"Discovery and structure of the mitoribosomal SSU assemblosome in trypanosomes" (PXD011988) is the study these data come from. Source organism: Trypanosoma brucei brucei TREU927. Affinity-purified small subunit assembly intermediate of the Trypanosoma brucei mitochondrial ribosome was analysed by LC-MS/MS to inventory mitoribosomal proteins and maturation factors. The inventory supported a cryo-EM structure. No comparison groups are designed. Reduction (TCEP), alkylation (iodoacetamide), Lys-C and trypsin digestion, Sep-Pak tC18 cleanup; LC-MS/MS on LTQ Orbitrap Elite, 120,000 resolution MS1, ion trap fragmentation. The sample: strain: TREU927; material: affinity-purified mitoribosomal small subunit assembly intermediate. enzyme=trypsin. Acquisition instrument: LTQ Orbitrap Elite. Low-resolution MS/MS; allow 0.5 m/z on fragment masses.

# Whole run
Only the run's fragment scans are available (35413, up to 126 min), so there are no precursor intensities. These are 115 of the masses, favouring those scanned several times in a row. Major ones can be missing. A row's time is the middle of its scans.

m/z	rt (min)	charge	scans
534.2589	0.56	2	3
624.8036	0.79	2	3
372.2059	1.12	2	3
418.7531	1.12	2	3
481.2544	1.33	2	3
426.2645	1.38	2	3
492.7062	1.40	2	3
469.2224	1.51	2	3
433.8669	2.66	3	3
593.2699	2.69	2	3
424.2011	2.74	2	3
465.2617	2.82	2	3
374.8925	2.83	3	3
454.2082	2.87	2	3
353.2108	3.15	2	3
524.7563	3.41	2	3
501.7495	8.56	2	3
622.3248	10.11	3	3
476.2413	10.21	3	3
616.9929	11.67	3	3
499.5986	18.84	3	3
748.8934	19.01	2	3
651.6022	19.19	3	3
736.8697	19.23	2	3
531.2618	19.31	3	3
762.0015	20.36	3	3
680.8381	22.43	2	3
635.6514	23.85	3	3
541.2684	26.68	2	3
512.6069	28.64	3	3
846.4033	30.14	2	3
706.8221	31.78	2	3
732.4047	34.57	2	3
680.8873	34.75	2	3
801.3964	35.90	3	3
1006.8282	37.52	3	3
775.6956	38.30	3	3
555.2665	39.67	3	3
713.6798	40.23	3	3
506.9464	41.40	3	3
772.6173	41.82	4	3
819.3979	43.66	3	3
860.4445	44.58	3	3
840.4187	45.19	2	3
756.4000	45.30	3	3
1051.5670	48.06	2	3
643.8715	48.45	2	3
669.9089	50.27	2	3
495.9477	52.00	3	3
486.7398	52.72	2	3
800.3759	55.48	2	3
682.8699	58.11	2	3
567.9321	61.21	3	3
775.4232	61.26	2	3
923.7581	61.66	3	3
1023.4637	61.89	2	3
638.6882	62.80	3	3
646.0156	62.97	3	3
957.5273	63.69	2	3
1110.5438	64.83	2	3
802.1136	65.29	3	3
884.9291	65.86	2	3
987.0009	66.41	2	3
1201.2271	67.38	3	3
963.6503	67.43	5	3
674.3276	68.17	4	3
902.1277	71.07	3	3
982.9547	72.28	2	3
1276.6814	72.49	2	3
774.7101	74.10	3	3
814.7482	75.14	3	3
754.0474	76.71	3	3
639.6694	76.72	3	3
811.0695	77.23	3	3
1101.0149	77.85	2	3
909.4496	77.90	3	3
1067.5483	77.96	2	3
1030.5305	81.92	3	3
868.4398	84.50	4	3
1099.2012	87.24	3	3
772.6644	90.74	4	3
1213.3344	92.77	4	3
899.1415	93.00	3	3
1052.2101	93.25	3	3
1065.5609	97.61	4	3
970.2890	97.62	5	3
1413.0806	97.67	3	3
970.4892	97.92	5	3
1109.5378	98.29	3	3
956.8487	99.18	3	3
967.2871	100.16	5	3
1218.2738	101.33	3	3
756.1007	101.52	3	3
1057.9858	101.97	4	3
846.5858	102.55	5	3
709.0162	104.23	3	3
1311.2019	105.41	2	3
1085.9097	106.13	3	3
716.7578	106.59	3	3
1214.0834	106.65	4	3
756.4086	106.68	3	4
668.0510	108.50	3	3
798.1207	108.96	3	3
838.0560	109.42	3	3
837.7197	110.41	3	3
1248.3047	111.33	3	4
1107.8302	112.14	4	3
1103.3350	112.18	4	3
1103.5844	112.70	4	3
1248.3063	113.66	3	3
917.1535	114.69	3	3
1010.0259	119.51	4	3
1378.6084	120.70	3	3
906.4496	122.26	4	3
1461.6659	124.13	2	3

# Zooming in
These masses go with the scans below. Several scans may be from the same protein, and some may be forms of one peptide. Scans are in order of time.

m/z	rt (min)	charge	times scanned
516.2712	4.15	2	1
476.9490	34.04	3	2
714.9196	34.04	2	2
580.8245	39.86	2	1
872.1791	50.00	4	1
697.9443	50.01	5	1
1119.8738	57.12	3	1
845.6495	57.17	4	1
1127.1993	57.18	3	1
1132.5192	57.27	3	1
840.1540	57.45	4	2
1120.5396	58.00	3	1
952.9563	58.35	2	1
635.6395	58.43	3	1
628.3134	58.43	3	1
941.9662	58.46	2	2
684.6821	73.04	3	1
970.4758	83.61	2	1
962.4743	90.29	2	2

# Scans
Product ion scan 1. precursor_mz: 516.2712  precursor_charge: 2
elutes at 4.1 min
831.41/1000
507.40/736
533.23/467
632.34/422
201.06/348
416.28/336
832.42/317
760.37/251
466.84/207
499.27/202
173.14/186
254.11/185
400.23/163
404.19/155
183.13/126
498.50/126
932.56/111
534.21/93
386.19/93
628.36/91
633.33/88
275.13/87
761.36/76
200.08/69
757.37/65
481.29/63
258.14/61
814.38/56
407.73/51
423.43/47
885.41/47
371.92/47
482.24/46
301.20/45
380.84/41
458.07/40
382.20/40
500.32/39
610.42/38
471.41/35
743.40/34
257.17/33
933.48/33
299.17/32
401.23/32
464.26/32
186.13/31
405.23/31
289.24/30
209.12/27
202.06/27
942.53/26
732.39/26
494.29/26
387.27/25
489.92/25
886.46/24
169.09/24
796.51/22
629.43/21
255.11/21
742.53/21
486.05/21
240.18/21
Leading candidate: VTAQVEEQK
Confidence in the match: 99%
Next best: none close
Fragment ions: [(831.41, "y7"), (507.40, "p-H2O 2+"), (533.23, "y4"), (632.34, "y5"), (201.06, "b2"), (416.28, "y7 2+"), (832.42, "y7 isotope"), (760.37, "y6"), (466.84, "y8 2+"), (499.27, "b5"), (173.14, "a2"), (254.11, "b3-H2O"), (400.23, "b4"), (404.19, "y3"), (183.13, "b2-H2O"), (932.56, "y8"), (534.21, "y4 isotope"), (386.19, "y3-H2O"), (628.36, "b6"), (633.33, "y5 isotope"), (275.13, "y2"), (761.36, "y6 isotope"), (757.37, "b7"), (481.29, "b5-H2O"), (814.38, "y7-NH3"), (885.41, "b8"), (382.20, "b4-H2O"), (500.32, "b5 isotope"), (743.40, "y6-NH3"), (257.17, "y2-H2O"), (933.48, "y8 isotope"), (401.23, "b4 isotope"), (405.23, "y3 isotope"), (886.46, "b8 isotope"), (629.43, "b6 isotope")]

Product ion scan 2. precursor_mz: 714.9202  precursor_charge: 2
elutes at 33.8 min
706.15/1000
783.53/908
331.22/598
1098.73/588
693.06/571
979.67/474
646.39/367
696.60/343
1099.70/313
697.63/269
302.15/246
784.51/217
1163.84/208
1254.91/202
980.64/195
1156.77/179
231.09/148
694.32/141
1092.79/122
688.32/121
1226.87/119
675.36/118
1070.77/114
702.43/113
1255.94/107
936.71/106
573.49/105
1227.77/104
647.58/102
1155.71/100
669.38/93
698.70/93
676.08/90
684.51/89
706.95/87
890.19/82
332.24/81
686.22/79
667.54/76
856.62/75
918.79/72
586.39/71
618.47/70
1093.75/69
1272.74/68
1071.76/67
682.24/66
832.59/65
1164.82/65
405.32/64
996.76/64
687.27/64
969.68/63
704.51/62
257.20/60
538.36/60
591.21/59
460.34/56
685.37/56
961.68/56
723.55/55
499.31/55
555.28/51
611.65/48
Leading candidate: FTAIGRPLLEGVR
Confidence in the match: 99%
Next best: none close
Fragment ions: [(706.15, "p-H2O 2+"), (783.53, "y7"), (331.22, "y3"), (1098.73, "b10"), (646.39, "b6"), (1099.70, "b10 isotope"), (302.15, "b3-H2O"), (784.51, "y7 isotope"), (1254.91, "b12"), (231.09, "b2-H2O"), (1092.79, "y10-NH3"), (1255.94, "b12 isotope"), (573.49, "y5"), (647.58, "b6 isotope"), (1155.71, "b11"), (669.38, "y6-NH3"), (856.62, "b8"), (618.47, "a6"), (1093.75, "y10-NH3 isotope"), (405.32, "a4"), (996.76, "y9"), (969.68, "b9"), (257.20, "y2-NH3"), (460.34, "y4")]

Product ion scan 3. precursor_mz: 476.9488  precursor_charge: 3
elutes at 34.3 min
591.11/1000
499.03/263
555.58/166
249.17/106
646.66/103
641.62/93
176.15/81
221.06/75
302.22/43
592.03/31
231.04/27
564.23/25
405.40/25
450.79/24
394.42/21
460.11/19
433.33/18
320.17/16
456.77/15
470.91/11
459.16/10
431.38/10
Leading candidate: FTAIGRPLLEGVR
Confidence in the match: 99%
Next best: none close
Fragment ions: [(591.11, "y11 2+"), (499.03, "y9 2+"), (555.58, "y10 2+"), (249.17, "b2"), (646.66, "b6"), (641.62, "y12 2+"), (221.06, "a2"), (302.22, "b3-H2O"), (405.40, "a4"), (394.42, "y11 3+")]

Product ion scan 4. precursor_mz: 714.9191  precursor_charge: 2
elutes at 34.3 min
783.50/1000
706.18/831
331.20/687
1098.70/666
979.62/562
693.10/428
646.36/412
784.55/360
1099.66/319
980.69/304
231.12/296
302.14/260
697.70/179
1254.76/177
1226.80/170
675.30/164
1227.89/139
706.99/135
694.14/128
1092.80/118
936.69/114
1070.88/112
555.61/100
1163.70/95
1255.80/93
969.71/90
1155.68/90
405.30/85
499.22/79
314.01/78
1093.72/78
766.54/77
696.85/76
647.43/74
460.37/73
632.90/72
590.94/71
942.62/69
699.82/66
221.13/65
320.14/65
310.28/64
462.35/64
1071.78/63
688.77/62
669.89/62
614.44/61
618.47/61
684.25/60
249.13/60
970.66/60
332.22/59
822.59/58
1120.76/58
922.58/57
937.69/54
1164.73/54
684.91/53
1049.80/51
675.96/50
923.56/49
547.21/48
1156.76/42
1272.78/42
Same neutral mass as scan 3, at another charge and at about the same time. The peaks in common include that scan's b2, b6, y10 2+ and y11 2+.
Leading candidate: FTAIGRPLLEGVR
Confidence in the match: 99%
Next best: none close
Fragment ions: [(783.50, "y7"), (706.18, "p-H2O 2+"), (331.20, "y3"), (1098.70, "b10"), (979.62, "y9-NH3"), (646.36, "b6"), (784.55, "y7 isotope"), (1099.66, "b10 isotope"), (980.69, "y9-NH3 isotope"), (231.12, "b2-H2O"), (302.14, "b3-H2O"), (1254.76, "b12"), (1226.80, "a12"), (555.61, "y10 2+"), (1163.70, "y11-NH3"), (1255.80, "b12 isotope"), (969.71, "b9"), (1155.68, "b11"), (405.30, "a4"), (766.54, "y7-NH3"), (647.43, "b6 isotope"), (460.37, "y4"), (590.94, "y11 2+"), (221.13, "a2"), (320.14, "b3"), (462.35, "a5"), (618.47, "a6"), (249.13, "b2"), (970.66, "b9 isotope"), (922.58, "y8-NH3"), (1164.73, "y11-NH3 isotope"), (1156.76, "b11 isotope")]

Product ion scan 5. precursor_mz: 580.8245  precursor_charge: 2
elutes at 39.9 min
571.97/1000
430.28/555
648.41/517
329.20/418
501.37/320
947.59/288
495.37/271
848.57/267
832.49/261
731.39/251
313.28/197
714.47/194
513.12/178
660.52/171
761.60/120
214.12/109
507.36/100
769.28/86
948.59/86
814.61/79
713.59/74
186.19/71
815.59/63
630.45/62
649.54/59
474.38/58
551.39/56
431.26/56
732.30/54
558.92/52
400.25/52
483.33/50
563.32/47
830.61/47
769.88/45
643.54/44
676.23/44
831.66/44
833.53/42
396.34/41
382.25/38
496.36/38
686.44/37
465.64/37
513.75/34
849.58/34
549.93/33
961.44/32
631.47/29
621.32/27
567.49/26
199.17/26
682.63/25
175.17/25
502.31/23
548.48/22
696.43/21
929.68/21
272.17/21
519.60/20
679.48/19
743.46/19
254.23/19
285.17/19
Leading candidate: NVVSLFATPGR
Confidence in the match: 99%
Next best: none close
Fragment ions: [(571.97, "p-H2O 2+"), (430.28, "y4"), (648.41, "y6"), (329.20, "y3"), (501.37, "y5"), (947.59, "y9"), (495.37, "b5-H2O"), (848.57, "y8"), (832.49, "b8"), (731.39, "b7"), (313.28, "b3"), (714.47, "b7-NH3"), (660.52, "b6"), (761.60, "y7"), (214.12, "b2"), (948.59, "y9 isotope"), (186.19, "a2"), (630.45, "y6-H2O"), (649.54, "y6 isotope"), (474.38, "y9 2+"), (431.26, "y4 isotope"), (732.30, "b7 isotope"), (400.25, "b4"), (483.33, "y5-H2O"), (833.53, "b8 isotope"), (382.25, "b4-H2O"), (849.58, "y8 isotope"), (175.17, "y1"), (502.31, "y5 isotope"), (743.46, "y7-H2O"), (285.17, "a3")]

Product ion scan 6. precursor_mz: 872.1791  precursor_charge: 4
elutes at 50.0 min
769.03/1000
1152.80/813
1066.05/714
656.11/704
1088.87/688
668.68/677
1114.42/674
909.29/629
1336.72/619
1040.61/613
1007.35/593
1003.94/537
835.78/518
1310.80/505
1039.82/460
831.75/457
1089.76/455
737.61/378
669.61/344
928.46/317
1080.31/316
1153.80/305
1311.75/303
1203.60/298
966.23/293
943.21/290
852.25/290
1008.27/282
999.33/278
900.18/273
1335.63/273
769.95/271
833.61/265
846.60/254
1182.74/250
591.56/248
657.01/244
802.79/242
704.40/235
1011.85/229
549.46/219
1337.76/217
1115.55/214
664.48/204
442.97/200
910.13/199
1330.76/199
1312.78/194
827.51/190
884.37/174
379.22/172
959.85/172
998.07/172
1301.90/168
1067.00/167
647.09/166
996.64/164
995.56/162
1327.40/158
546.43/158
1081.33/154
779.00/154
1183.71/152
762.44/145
Leading candidate: YKGELLETFTPGQHTNPVYPVDDGYDVFRK
Confidence in the match: 99%
Next best: none close
Fragment ions: [(769.03, "y20 3+"), (1152.80, "y20 2+"), (656.11, "y11 2+"), (1088.87, "b19 2+"), (1114.42, "y9"), (909.29, "b16 2+"), (1336.72, "b12"), (1007.35, "b18 2+"), (1003.94, "y26 3+"), (1310.80, "y11"), (737.61, "y12 2+"), (928.46, "y24 3+"), (1311.75, "y11 isotope"), (943.21, "y16 2+"), (852.25, "b15 2+"), (999.33, "y8"), (900.18, "b16-H2O 2+"), (833.61, "b7"), (1182.74, "b10"), (802.79, "y21 3+"), (704.40, "b6"), (1011.85, "y17 2+"), (549.46, "y4"), (1337.76, "b12 isotope"), (1115.55, "y9 isotope"), (664.48, "y5"), (442.97, "y7 2+"), (827.51, "y6"), (884.37, "y7"), (1301.90, "b23 2+"), (1327.40, "y23 2+"), (1183.71, "b10 isotope")]

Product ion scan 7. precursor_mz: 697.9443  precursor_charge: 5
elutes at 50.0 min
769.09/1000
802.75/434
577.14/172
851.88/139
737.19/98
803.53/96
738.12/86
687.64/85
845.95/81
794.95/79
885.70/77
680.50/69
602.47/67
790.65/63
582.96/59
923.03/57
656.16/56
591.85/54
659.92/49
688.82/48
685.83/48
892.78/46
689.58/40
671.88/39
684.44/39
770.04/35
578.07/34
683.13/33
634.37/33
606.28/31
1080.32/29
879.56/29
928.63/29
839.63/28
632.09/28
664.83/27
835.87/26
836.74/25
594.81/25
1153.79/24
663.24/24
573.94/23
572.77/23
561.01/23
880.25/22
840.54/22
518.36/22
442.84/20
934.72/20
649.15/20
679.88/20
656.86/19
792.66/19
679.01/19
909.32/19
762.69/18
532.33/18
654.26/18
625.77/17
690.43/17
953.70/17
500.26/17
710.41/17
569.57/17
Same neutral mass as scan 6, in a different charge state and at about the same time. The peaks in common include that scan's b15 2+, y12 2+, y20 3+ and y21 3+.
Leading candidate: YKGELLETFTPGQHTNPVYPVDDGYDVFRK
Confidence in the match: 85%
Next best: none close
Fragment ions: [(769.09, "y20 3+"), (802.75, "y21 3+"), (851.88, "b15 2+"), (737.19, "y12 2+")]

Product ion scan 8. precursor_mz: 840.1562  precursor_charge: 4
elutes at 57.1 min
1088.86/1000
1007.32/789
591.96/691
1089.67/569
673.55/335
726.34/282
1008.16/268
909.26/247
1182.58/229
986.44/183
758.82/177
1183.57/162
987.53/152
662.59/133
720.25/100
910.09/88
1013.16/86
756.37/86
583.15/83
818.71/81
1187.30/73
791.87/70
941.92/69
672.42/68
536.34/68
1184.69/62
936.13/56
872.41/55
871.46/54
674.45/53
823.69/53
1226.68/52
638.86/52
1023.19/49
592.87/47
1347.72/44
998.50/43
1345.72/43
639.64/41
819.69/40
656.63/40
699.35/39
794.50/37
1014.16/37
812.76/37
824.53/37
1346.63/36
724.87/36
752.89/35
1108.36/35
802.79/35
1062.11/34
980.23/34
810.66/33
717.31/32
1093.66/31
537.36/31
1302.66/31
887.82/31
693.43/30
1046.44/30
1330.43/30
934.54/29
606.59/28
Against scan 6, the neutral mass is about 128.09 Da lighter. Shared peaks include scan 6's b16 2+ and b18 2+. Moved by the same mass: scan 6's y5 to 536.34 (y4 here), y6 to 699.35 (y5 here), y7 to 756.37 (y6 here), y8 to 871.46 (y7 here), y9 to 986.44 (y8 here).
Leading candidate: YKGELLETFTPGQHTNPVYPVDDGYDVFR
Confidence in the match: 99%
Next best: none close
Fragment ions: [(1088.86, "y19 2+ or b19 2+"), (1007.32, "b18 2+"), (591.96, "b10 2+ or y10 2+"), (673.55, "y11 2+"), (726.34, "y19 3+ or b19 3+"), (909.26, "b16 2+"), (1182.58, "y10 or b10"), (986.44, "y8"), (1013.16, "b27 3+"), (756.37, "y6"), (536.34, "y4"), (871.46, "y7"), (1345.72, "y11"), (699.35, "y5"), (1346.63, "y11 isotope"), (537.36, "y4 isotope"), (934.54, "b8")]

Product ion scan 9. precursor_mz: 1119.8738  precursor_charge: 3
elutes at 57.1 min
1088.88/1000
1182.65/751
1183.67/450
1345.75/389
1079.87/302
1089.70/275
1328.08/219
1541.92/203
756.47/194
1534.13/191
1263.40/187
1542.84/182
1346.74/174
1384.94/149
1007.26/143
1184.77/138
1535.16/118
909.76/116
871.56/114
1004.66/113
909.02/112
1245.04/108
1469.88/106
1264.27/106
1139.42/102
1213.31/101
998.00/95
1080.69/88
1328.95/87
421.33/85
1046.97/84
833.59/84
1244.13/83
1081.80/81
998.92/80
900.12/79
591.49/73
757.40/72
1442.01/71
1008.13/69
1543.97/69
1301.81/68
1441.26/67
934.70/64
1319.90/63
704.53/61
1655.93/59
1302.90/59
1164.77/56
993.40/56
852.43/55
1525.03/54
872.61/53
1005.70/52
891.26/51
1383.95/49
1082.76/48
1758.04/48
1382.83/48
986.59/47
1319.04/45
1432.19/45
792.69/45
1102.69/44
The same neutral mass as scan 8, in a different charge state and at about the same time. Recurring here: scan 8's b8, b16 2+, b18 2+, y6, y7, y8 and y11.
Leading candidate: YKGELLETFTPGQHTNPVYPVDDGYDVFR
Confidence in the match: 99%
Next best: none close
Fragment ions: [(1088.88, "b19 2+ or y19 2+"), (1182.65, "y10"), (1183.67, "y10 isotope"), (1345.75, "y11"), (1079.87, "b19-H2O 2+ or y19-H2O 2+"), (1328.08, "y23 2+"), (1541.92, "y13"), (756.47, "y6"), (1534.13, "y27 2+"), (1263.40, "y22 2+"), (1542.84, "y13 isotope"), (1346.74, "y11 isotope"), (1007.26, "b18 2+"), (871.56, "y7"), (909.02, "b16 2+"), (1139.42, "y20 2+"), (421.33, "y3"), (833.59, "b7"), (1244.13, "b22 2+"), (900.12, "b16-H2O 2+"), (591.49, "b5"), (757.40, "y6 isotope"), (1301.81, "b23 2+"), (934.70, "b8"), (704.53, "b6"), (1655.93, "y14"), (872.61, "y7 isotope"), (986.59, "y8"), (792.69, "b14-H2O 2+")]

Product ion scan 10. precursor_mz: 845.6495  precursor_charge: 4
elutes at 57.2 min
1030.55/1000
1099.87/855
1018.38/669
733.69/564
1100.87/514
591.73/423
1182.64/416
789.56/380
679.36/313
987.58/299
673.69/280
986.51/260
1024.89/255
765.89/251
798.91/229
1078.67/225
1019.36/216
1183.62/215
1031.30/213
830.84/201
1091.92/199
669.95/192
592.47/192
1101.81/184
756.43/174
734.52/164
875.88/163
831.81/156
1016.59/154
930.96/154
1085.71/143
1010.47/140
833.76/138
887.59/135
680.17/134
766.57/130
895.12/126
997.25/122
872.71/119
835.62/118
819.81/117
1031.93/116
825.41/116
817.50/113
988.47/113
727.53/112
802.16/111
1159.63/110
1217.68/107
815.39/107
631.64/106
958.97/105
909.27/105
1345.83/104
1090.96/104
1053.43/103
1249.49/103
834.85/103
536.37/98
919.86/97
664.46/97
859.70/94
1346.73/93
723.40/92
Leading candidate: no confident match

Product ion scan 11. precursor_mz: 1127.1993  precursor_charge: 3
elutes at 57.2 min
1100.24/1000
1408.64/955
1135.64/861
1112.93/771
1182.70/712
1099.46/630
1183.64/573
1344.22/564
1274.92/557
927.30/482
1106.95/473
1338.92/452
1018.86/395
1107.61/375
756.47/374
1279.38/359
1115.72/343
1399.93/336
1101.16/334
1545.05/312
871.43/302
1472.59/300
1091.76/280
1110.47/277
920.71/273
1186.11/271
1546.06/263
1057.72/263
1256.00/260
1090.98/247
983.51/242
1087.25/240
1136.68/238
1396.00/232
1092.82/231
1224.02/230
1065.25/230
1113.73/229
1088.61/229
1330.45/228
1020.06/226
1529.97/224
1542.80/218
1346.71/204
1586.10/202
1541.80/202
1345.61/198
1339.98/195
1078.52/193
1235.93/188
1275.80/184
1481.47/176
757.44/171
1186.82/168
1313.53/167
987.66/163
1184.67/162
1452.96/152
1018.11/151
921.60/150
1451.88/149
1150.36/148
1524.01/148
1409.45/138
Leading candidate: no reliable match

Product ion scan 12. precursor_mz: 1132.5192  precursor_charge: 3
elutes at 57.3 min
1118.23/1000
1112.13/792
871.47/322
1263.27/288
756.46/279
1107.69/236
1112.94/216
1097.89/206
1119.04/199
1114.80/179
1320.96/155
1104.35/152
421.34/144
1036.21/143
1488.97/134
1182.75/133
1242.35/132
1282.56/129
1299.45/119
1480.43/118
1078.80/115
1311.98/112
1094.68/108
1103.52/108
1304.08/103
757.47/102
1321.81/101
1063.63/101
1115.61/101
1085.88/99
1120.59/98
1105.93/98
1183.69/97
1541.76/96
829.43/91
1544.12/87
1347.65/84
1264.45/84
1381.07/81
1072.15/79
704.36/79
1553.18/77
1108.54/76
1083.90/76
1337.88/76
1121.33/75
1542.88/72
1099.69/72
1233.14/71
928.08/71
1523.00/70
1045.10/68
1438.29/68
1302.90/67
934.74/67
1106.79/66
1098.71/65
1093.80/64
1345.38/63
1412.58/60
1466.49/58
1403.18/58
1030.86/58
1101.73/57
Leading candidate: not identified

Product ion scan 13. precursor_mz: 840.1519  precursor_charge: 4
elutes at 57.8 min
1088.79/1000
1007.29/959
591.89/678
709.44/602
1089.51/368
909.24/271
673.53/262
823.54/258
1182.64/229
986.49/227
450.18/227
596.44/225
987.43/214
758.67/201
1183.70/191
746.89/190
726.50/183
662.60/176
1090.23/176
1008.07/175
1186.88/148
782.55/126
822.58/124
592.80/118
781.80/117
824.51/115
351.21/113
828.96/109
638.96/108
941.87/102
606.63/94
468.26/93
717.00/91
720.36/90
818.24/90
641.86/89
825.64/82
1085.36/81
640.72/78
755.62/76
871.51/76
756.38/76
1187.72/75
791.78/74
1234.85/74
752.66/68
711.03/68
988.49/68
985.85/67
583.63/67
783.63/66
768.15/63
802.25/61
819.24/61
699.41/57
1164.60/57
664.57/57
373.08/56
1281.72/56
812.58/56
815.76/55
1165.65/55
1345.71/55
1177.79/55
The same precursor as scan 8. Recurring here: scan 8's b16 2+, b18 2+, y5, y7, y8, y11 and y11 2+.
Leading candidate: YKGELLETFTPGQHTNPVYPVDDGYDVFR
Confidence in the match: 90%
Next best: none close
Fragment ions: [(1088.79, "y19 2+ or b19 2+"), (1007.29, "b18 2+"), (591.89, "b10 2+ or y10 2+"), (909.24, "b16 2+"), (673.53, "y11 2+"), (1182.64, "y10 or b10"), (986.49, "y8"), (758.67, "b20 3+"), (726.50, "y19 3+ or b19 3+"), (1186.88, "b21 2+"), (638.96, "b17 3+"), (941.87, "b25 3+"), (606.63, "b16 3+"), (1085.36, "y9"), (871.51, "y7"), (699.41, "y5"), (1345.71, "y11"), (1177.79, "b21-H2O 2+")]

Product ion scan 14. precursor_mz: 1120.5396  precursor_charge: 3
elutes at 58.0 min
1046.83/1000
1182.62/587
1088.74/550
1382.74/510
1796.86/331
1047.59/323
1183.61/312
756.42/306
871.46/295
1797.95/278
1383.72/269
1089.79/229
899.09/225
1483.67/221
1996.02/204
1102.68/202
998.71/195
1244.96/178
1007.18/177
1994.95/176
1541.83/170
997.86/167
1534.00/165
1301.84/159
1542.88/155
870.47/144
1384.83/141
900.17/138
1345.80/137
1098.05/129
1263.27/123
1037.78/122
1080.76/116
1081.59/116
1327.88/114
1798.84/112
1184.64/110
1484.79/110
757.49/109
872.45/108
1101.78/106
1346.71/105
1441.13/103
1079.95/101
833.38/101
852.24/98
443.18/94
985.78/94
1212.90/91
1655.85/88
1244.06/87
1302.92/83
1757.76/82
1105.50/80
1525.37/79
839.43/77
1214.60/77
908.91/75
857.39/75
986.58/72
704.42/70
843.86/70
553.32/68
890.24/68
Leading candidate: YKGELLETFTPGQHTNPVYPVDDGYDVFR as its M+2 isotope
Confidence in the match: 90%
Next best: YKGELLETFTPGQHTN(+0.98)PVYPVDDGYDVFR as its M+1 isotope (prob. 5%)
Fragment ions (top candidate): [(1182.62, "y10 or b10"), (1088.74, "y19 2+ or b19 2+"), (756.42, "y6"), (871.46, "y7"), (1007.18, "b18 2+"), (1541.83, "y13"), (1534.00, "y27 2+"), (1301.84, "b23 2+"), (1542.88, "y13 isotope"), (1345.80, "y11"), (1263.27, "y22 2+"), (1327.88, "y23 2+"), (757.49, "y6 isotope"), (872.45, "y7 isotope"), (1346.71, "y11 isotope"), (1441.13, "y25 2+"), (833.38, "b7"), (852.24, "b15 2+"), (1212.90, "y21 2+"), (1655.85, "y14"), (1244.06, "b22 2+"), (908.91, "b16 2+"), (704.42, "b6")]

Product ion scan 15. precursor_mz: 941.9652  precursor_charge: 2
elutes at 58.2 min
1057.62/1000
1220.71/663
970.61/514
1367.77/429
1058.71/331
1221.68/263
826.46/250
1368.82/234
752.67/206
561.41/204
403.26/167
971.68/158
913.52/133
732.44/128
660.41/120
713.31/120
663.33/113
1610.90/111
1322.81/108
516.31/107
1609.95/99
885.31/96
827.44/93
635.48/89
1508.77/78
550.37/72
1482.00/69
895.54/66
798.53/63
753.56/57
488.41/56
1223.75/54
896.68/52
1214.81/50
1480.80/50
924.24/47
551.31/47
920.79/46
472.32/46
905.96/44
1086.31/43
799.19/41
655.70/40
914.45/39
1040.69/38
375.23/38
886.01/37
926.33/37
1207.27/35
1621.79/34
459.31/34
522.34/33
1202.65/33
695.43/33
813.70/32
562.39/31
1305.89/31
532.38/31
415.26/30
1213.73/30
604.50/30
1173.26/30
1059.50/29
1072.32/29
Leading candidate: IC(+57.02)EIFYSPNVVGELDK
Confidence in the match: 99%
Next best: none close
Fragment ions: [(1057.62, "y10"), (1220.71, "y11"), (970.61, "y9"), (1367.77, "y12"), (1058.71, "y10 isotope"), (1221.68, "y11 isotope"), (826.46, "b6"), (1368.82, "y12 isotope"), (561.41, "y5"), (403.26, "b3"), (971.68, "y9 isotope"), (913.52, "b7"), (660.41, "y6"), (663.33, "b5"), (1610.90, "y14 isotope"), (1322.81, "b11"), (516.31, "b4"), (1609.95, "y14"), (827.44, "b6 isotope"), (635.48, "a5"), (1508.77, "b13"), (895.54, "b7-H2O"), (798.53, "a6"), (488.41, "a4"), (1223.75, "b10"), (914.45, "b7 isotope"), (1040.69, "y10-NH3"), (1621.79, "b14"), (1202.65, "y11-H2O"), (562.39, "y5 isotope")]

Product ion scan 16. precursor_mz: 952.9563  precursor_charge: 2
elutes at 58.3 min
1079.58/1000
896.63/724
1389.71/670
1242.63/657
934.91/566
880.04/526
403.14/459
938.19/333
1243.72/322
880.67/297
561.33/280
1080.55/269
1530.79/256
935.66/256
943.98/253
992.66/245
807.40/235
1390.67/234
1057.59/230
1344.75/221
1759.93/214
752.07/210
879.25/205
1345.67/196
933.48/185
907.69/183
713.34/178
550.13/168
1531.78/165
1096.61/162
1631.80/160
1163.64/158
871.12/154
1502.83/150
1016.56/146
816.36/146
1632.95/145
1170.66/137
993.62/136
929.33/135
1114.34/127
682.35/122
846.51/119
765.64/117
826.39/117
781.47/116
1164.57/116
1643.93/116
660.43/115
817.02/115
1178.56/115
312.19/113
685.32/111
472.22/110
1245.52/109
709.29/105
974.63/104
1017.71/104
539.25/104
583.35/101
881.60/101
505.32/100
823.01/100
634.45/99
Leading candidate: no peptide assigned

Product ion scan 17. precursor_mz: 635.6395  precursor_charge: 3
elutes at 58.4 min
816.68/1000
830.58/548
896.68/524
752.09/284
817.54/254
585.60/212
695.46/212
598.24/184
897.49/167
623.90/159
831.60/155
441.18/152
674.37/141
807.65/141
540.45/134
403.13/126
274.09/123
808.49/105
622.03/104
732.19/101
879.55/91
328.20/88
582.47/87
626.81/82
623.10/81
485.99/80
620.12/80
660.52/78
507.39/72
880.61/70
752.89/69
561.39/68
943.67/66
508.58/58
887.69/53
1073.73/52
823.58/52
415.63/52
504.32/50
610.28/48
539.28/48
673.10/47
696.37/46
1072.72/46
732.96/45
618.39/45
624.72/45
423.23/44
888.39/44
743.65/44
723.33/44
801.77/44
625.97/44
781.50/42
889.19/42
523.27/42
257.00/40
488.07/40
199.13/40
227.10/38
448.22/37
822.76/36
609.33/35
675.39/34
Leading candidate: unassigned

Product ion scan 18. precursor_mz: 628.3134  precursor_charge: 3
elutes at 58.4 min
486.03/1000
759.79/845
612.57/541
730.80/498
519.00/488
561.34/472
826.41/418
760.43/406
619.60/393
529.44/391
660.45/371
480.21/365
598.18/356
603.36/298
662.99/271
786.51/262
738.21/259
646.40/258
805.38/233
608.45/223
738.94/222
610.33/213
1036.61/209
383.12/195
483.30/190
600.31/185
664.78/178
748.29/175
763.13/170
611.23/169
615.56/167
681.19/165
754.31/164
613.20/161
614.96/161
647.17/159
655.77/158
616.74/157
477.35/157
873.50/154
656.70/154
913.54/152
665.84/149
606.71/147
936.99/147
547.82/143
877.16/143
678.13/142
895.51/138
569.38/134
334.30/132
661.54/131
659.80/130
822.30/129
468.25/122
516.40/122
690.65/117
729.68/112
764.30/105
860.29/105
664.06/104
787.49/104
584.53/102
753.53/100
The same neutral mass as scan 15, in a different charge state and at about the same time. Recurring here: that scan's b6, b7, y5 and y6.
Leading candidate: IC(+57.02)EIFYSPNVVGELDK
Confidence in the match: 99%
Next best: none close
Fragment ions: [(486.03, "y9 2+"), (612.57, "b10 2+"), (561.34, "y5"), (826.41, "b6"), (529.44, "y10 2+"), (660.45, "y6"), (805.38, "y14 2+"), (873.50, "y8"), (913.54, "b7"), (661.54, "y6 isotope"), (690.65, "b12 2+")]

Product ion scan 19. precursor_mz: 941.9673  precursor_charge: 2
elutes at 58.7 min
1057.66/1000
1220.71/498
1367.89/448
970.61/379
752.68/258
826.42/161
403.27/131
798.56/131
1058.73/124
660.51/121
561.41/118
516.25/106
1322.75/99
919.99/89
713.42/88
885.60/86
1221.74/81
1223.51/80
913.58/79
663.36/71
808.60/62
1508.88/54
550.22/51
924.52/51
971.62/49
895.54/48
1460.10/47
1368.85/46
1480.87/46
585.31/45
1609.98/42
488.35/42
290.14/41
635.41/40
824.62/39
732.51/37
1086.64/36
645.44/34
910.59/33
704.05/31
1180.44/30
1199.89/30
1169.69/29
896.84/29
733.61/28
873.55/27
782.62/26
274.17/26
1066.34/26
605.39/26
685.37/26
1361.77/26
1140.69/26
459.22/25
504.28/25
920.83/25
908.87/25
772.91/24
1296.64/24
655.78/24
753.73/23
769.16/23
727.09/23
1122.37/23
Same neutral mass as scan 18, in a different charge state and at about the same time. Shared peaks include scan 18's b6, b7, y5, y6 and y8.
Leading candidate: IC(+57.02)EIFYSPNVVGELDK
Confidence in the match: 99%
Next best: none close
Fragment ions: [(1057.66, "y10"), (1220.71, "y11"), (1367.89, "y12"), (970.61, "y9"), (826.42, "b6"), (403.27, "b3"), (798.56, "a6"), (1058.73, "y10 isotope"), (660.51, "y6"), (561.41, "y5"), (516.25, "b4"), (1322.75, "b11"), (885.60, "a7 or y15 2+"), (1221.74, "y11 isotope"), (1223.51, "b10"), (913.58, "b7"), (663.36, "b5"), (808.60, "b6-H2O"), (1508.88, "b13"), (971.62, "y9 isotope"), (895.54, "b7-H2O"), (1368.85, "y12 isotope"), (1609.98, "y14"), (488.35, "a4"), (635.41, "a5"), (645.44, "b5-H2O"), (873.55, "y8"), (274.17, "b2"), (1361.77, "b12-H2O"), (504.28, "y4")]

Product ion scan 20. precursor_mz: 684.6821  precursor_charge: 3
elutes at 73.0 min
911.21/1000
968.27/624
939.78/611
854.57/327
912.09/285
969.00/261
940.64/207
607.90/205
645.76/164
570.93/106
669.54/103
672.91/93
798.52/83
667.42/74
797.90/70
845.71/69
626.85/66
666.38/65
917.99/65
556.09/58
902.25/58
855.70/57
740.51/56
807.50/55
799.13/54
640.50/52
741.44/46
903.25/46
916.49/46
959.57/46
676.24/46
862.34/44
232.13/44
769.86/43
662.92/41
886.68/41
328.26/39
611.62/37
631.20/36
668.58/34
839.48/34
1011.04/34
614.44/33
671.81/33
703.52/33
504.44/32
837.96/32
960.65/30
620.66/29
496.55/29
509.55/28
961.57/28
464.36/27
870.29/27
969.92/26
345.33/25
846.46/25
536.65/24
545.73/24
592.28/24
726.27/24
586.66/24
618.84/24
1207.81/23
Leading candidate: KDKEAMENATTFLDLLGGV
Confidence in the match: 90%
Next best: none close
Fragment ions: [(911.21, "b16 2+"), (968.27, "b18 2+"), (939.78, "b17 2+"), (854.57, "b15 2+"), (607.90, "b16 3+"), (645.76, "b18 3+"), (797.90, "b14 2+"), (740.51, "b13 2+"), (232.13, "y3"), (703.52, "b6"), (345.33, "y4")]

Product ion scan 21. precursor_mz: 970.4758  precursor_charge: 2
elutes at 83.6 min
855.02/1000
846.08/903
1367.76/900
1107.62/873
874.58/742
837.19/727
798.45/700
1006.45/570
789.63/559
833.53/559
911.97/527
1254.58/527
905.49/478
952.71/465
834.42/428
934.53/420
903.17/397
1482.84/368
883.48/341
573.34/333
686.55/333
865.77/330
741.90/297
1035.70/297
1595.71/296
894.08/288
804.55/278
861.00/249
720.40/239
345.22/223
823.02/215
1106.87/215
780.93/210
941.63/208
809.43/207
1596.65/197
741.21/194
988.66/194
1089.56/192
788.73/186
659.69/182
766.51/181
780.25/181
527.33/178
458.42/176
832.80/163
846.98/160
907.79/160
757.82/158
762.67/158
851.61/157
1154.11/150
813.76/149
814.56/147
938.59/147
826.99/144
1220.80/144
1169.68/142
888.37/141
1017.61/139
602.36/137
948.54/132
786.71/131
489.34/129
Compared with scan 20, the neutral mass is about 112.09 Da lighter. Shifted by that mass, divided by the ion's charge: that scan's b14 2+ to 741.90 (b13 2+ here), b15 2+ to 798.45 (b14 2+ here), b16 2+ to 855.02 (b15 2+ here), b17 2+ to 883.48 (b16 2+ here), b18 2+ to 911.97 (b17 2+ here).
Leading candidate: DKEAM(+15.99)ENATTFLDLLGGV
Confidence in the match: 90%
Next best: none close
Fragment ions: [(855.02, "b15 2+"), (1367.76, "b12"), (1107.62, "b10"), (798.45, "b14 2+"), (1006.45, "b9"), (833.53, "y8"), (911.97, "b17 2+"), (1254.58, "b11"), (905.49, "b8"), (934.53, "y9"), (1482.84, "b13"), (883.48, "b16 2+"), (573.34, "y6"), (686.55, "y7"), (741.90, "b13 2+"), (1035.70, "y10"), (1595.71, "b14"), (720.40, "b6"), (345.22, "y4 or a3"), (1106.87, "y11"), (1596.65, "b14 isotope"), (1089.56, "b10-H2O"), (458.42, "y5"), (1220.80, "y12"), (888.37, "b8-NH3"), (1017.61, "y10-H2O")]

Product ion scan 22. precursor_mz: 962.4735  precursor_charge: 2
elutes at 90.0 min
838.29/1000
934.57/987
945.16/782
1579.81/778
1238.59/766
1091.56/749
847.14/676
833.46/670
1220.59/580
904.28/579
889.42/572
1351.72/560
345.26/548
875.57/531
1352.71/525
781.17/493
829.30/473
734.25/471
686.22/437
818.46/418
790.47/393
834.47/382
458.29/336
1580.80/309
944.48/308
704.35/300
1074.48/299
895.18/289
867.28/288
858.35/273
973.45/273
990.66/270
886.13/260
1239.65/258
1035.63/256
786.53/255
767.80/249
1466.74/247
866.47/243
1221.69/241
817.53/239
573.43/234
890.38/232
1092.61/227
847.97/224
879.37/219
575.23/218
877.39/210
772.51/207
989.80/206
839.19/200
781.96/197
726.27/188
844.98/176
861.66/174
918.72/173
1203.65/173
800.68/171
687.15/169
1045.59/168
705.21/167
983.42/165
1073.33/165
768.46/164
Compared with scan 21, the neutral mass is about 16.00 Da lighter. Recurring here: scan 21's y5, y6, y8, y9, y10 and y12. Moved by the same mass: scan 21's b6 to 704.35, b8 to 889.42, b9 to 990.66, b10 to 1091.56, b11 to 1238.59.
Leading candidate: DKEAMENATTFLDLLGGV
Confidence in the match: 99%
Next best: none close
Fragment ions: [(934.57, "y9"), (1579.81, "b14"), (1238.59, "b11"), (1091.56, "b10"), (847.14, "b15 2+"), (833.46, "y8"), (1220.59, "y12"), (889.42, "b8"), (1351.72, "b12"), (345.26, "y4 or a3"), (875.57, "b16 2+"), (1352.71, "b12 isotope"), (686.22, "y7 or b6-H2O"), (818.46, "b7"), (790.47, "b14 2+ or a7"), (834.47, "y8 isotope"), (458.29, "y5"), (1580.80, "b14 isotope"), (704.35, "b6"), (1074.48, "b10-NH3"), (973.45, "b9-NH3"), (990.66, "b9"), (1239.65, "b11 isotope"), (1035.63, "y10"), (1466.74, "b13"), (1221.69, "y12 isotope"), (573.43, "y6"), (890.38, "b8 isotope"), (1092.61, "b10 isotope"), (575.23, "b5"), (1203.65, "y12-NH3"), (705.21, "b6 isotope")]

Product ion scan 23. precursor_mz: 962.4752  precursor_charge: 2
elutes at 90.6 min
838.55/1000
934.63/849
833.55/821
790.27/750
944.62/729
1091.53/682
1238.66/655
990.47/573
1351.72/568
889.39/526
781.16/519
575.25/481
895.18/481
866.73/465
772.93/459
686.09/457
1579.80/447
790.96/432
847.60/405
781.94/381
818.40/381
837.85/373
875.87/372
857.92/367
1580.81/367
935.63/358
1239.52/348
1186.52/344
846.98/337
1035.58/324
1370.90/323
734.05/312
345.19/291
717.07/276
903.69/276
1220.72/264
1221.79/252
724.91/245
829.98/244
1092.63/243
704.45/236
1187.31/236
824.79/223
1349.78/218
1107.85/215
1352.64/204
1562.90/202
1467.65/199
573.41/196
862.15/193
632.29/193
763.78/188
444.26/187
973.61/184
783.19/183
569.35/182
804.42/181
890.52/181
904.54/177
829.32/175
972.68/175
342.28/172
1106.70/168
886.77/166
The same precursor as scan 22. The peaks in common include scan 22's b12, b14, b15 2+, y6, y8, y9, y10 and y12.
Leading candidate: DKEAMENATTFLDLLGGV
Confidence in the match: 99%
Next best: none close
Fragment ions: [(934.63, "y9"), (833.55, "y8"), (1091.53, "b10"), (1238.66, "b11"), (990.47, "b9"), (1351.72, "b12"), (889.39, "b8"), (575.25, "b5"), (1579.80, "b14"), (818.40, "b7"), (1580.81, "b14 isotope"), (935.63, "y9 isotope"), (1239.52, "b11 isotope"), (846.98, "b15 2+"), (1035.58, "y10"), (734.05, "b13 2+"), (345.19, "a3 or y4"), (1220.72, "y12"), (1221.79, "y12 isotope"), (1092.63, "b10 isotope"), (704.45, "b6"), (1349.78, "y13"), (1352.64, "b12 isotope"), (573.41, "y6"), (444.26, "b4"), (890.52, "b8 isotope"), (1106.70, "y11")]

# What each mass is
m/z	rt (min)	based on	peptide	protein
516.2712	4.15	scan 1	VTAQVEEQK	Tb07.5F10.440
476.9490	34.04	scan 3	FTAIGRPLLEGVR	Tb07.5F10.440
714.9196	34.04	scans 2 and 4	FTAIGRPLLEGVR	Tb07.5F10.440
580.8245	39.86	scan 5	NVVSLFATPGR	Tb07.5F10.440
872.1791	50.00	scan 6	YKGELLETFTPGQHTNPVYPVDDGYDVFRK	Tb07.5F10.440
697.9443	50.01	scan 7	YKGELLETFTPGQHTNPVYPVDDGYDVFRK	Tb07.5F10.440
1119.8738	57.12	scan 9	YKGELLETFTPGQHTNPVYPVDDGYDVFR	Tb07.5F10.440
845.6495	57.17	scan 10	unlabelled	-
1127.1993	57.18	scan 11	unlabelled	-
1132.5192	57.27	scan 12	unlabelled	-
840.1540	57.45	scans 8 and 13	YKGELLETFTPGQHTNPVYPVDDGYDVFR	Tb07.5F10.440
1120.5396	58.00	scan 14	YKGELLETFTPGQHTNPVYPVDDGYDVFR as its M+2 isotope	Tb07.5F10.440
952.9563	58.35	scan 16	unlabelled	-
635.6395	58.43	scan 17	unlabelled	-
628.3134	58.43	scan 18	IC(+57.02)EIFYSPNVVGELDK	Tb07.5F10.440
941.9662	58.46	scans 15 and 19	IC(+57.02)EIFYSPNVVGELDK	Tb07.5F10.440
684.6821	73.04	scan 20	KDKEAMENATTFLDLLGGV	Tb07.5F10.440
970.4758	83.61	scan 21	DKEAM(+15.99)ENATTFLDLLGGV	Tb07.5F10.440
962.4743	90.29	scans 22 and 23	DKEAMENATTFLDLLGGV	Tb07.5F10.440

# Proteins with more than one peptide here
- Scans 1, 2, 3, 4, 5, 6, 7, 8, 9, 13, 14, 15, 18, 19, 20, 21, 22 and 23: 8 peptides of Large ribosomal subunit protein bL21m (Tb07.5F10.440, Q57UP4). These scans cover residues 72-93, 97-107 and 124-188 of its 188 residues.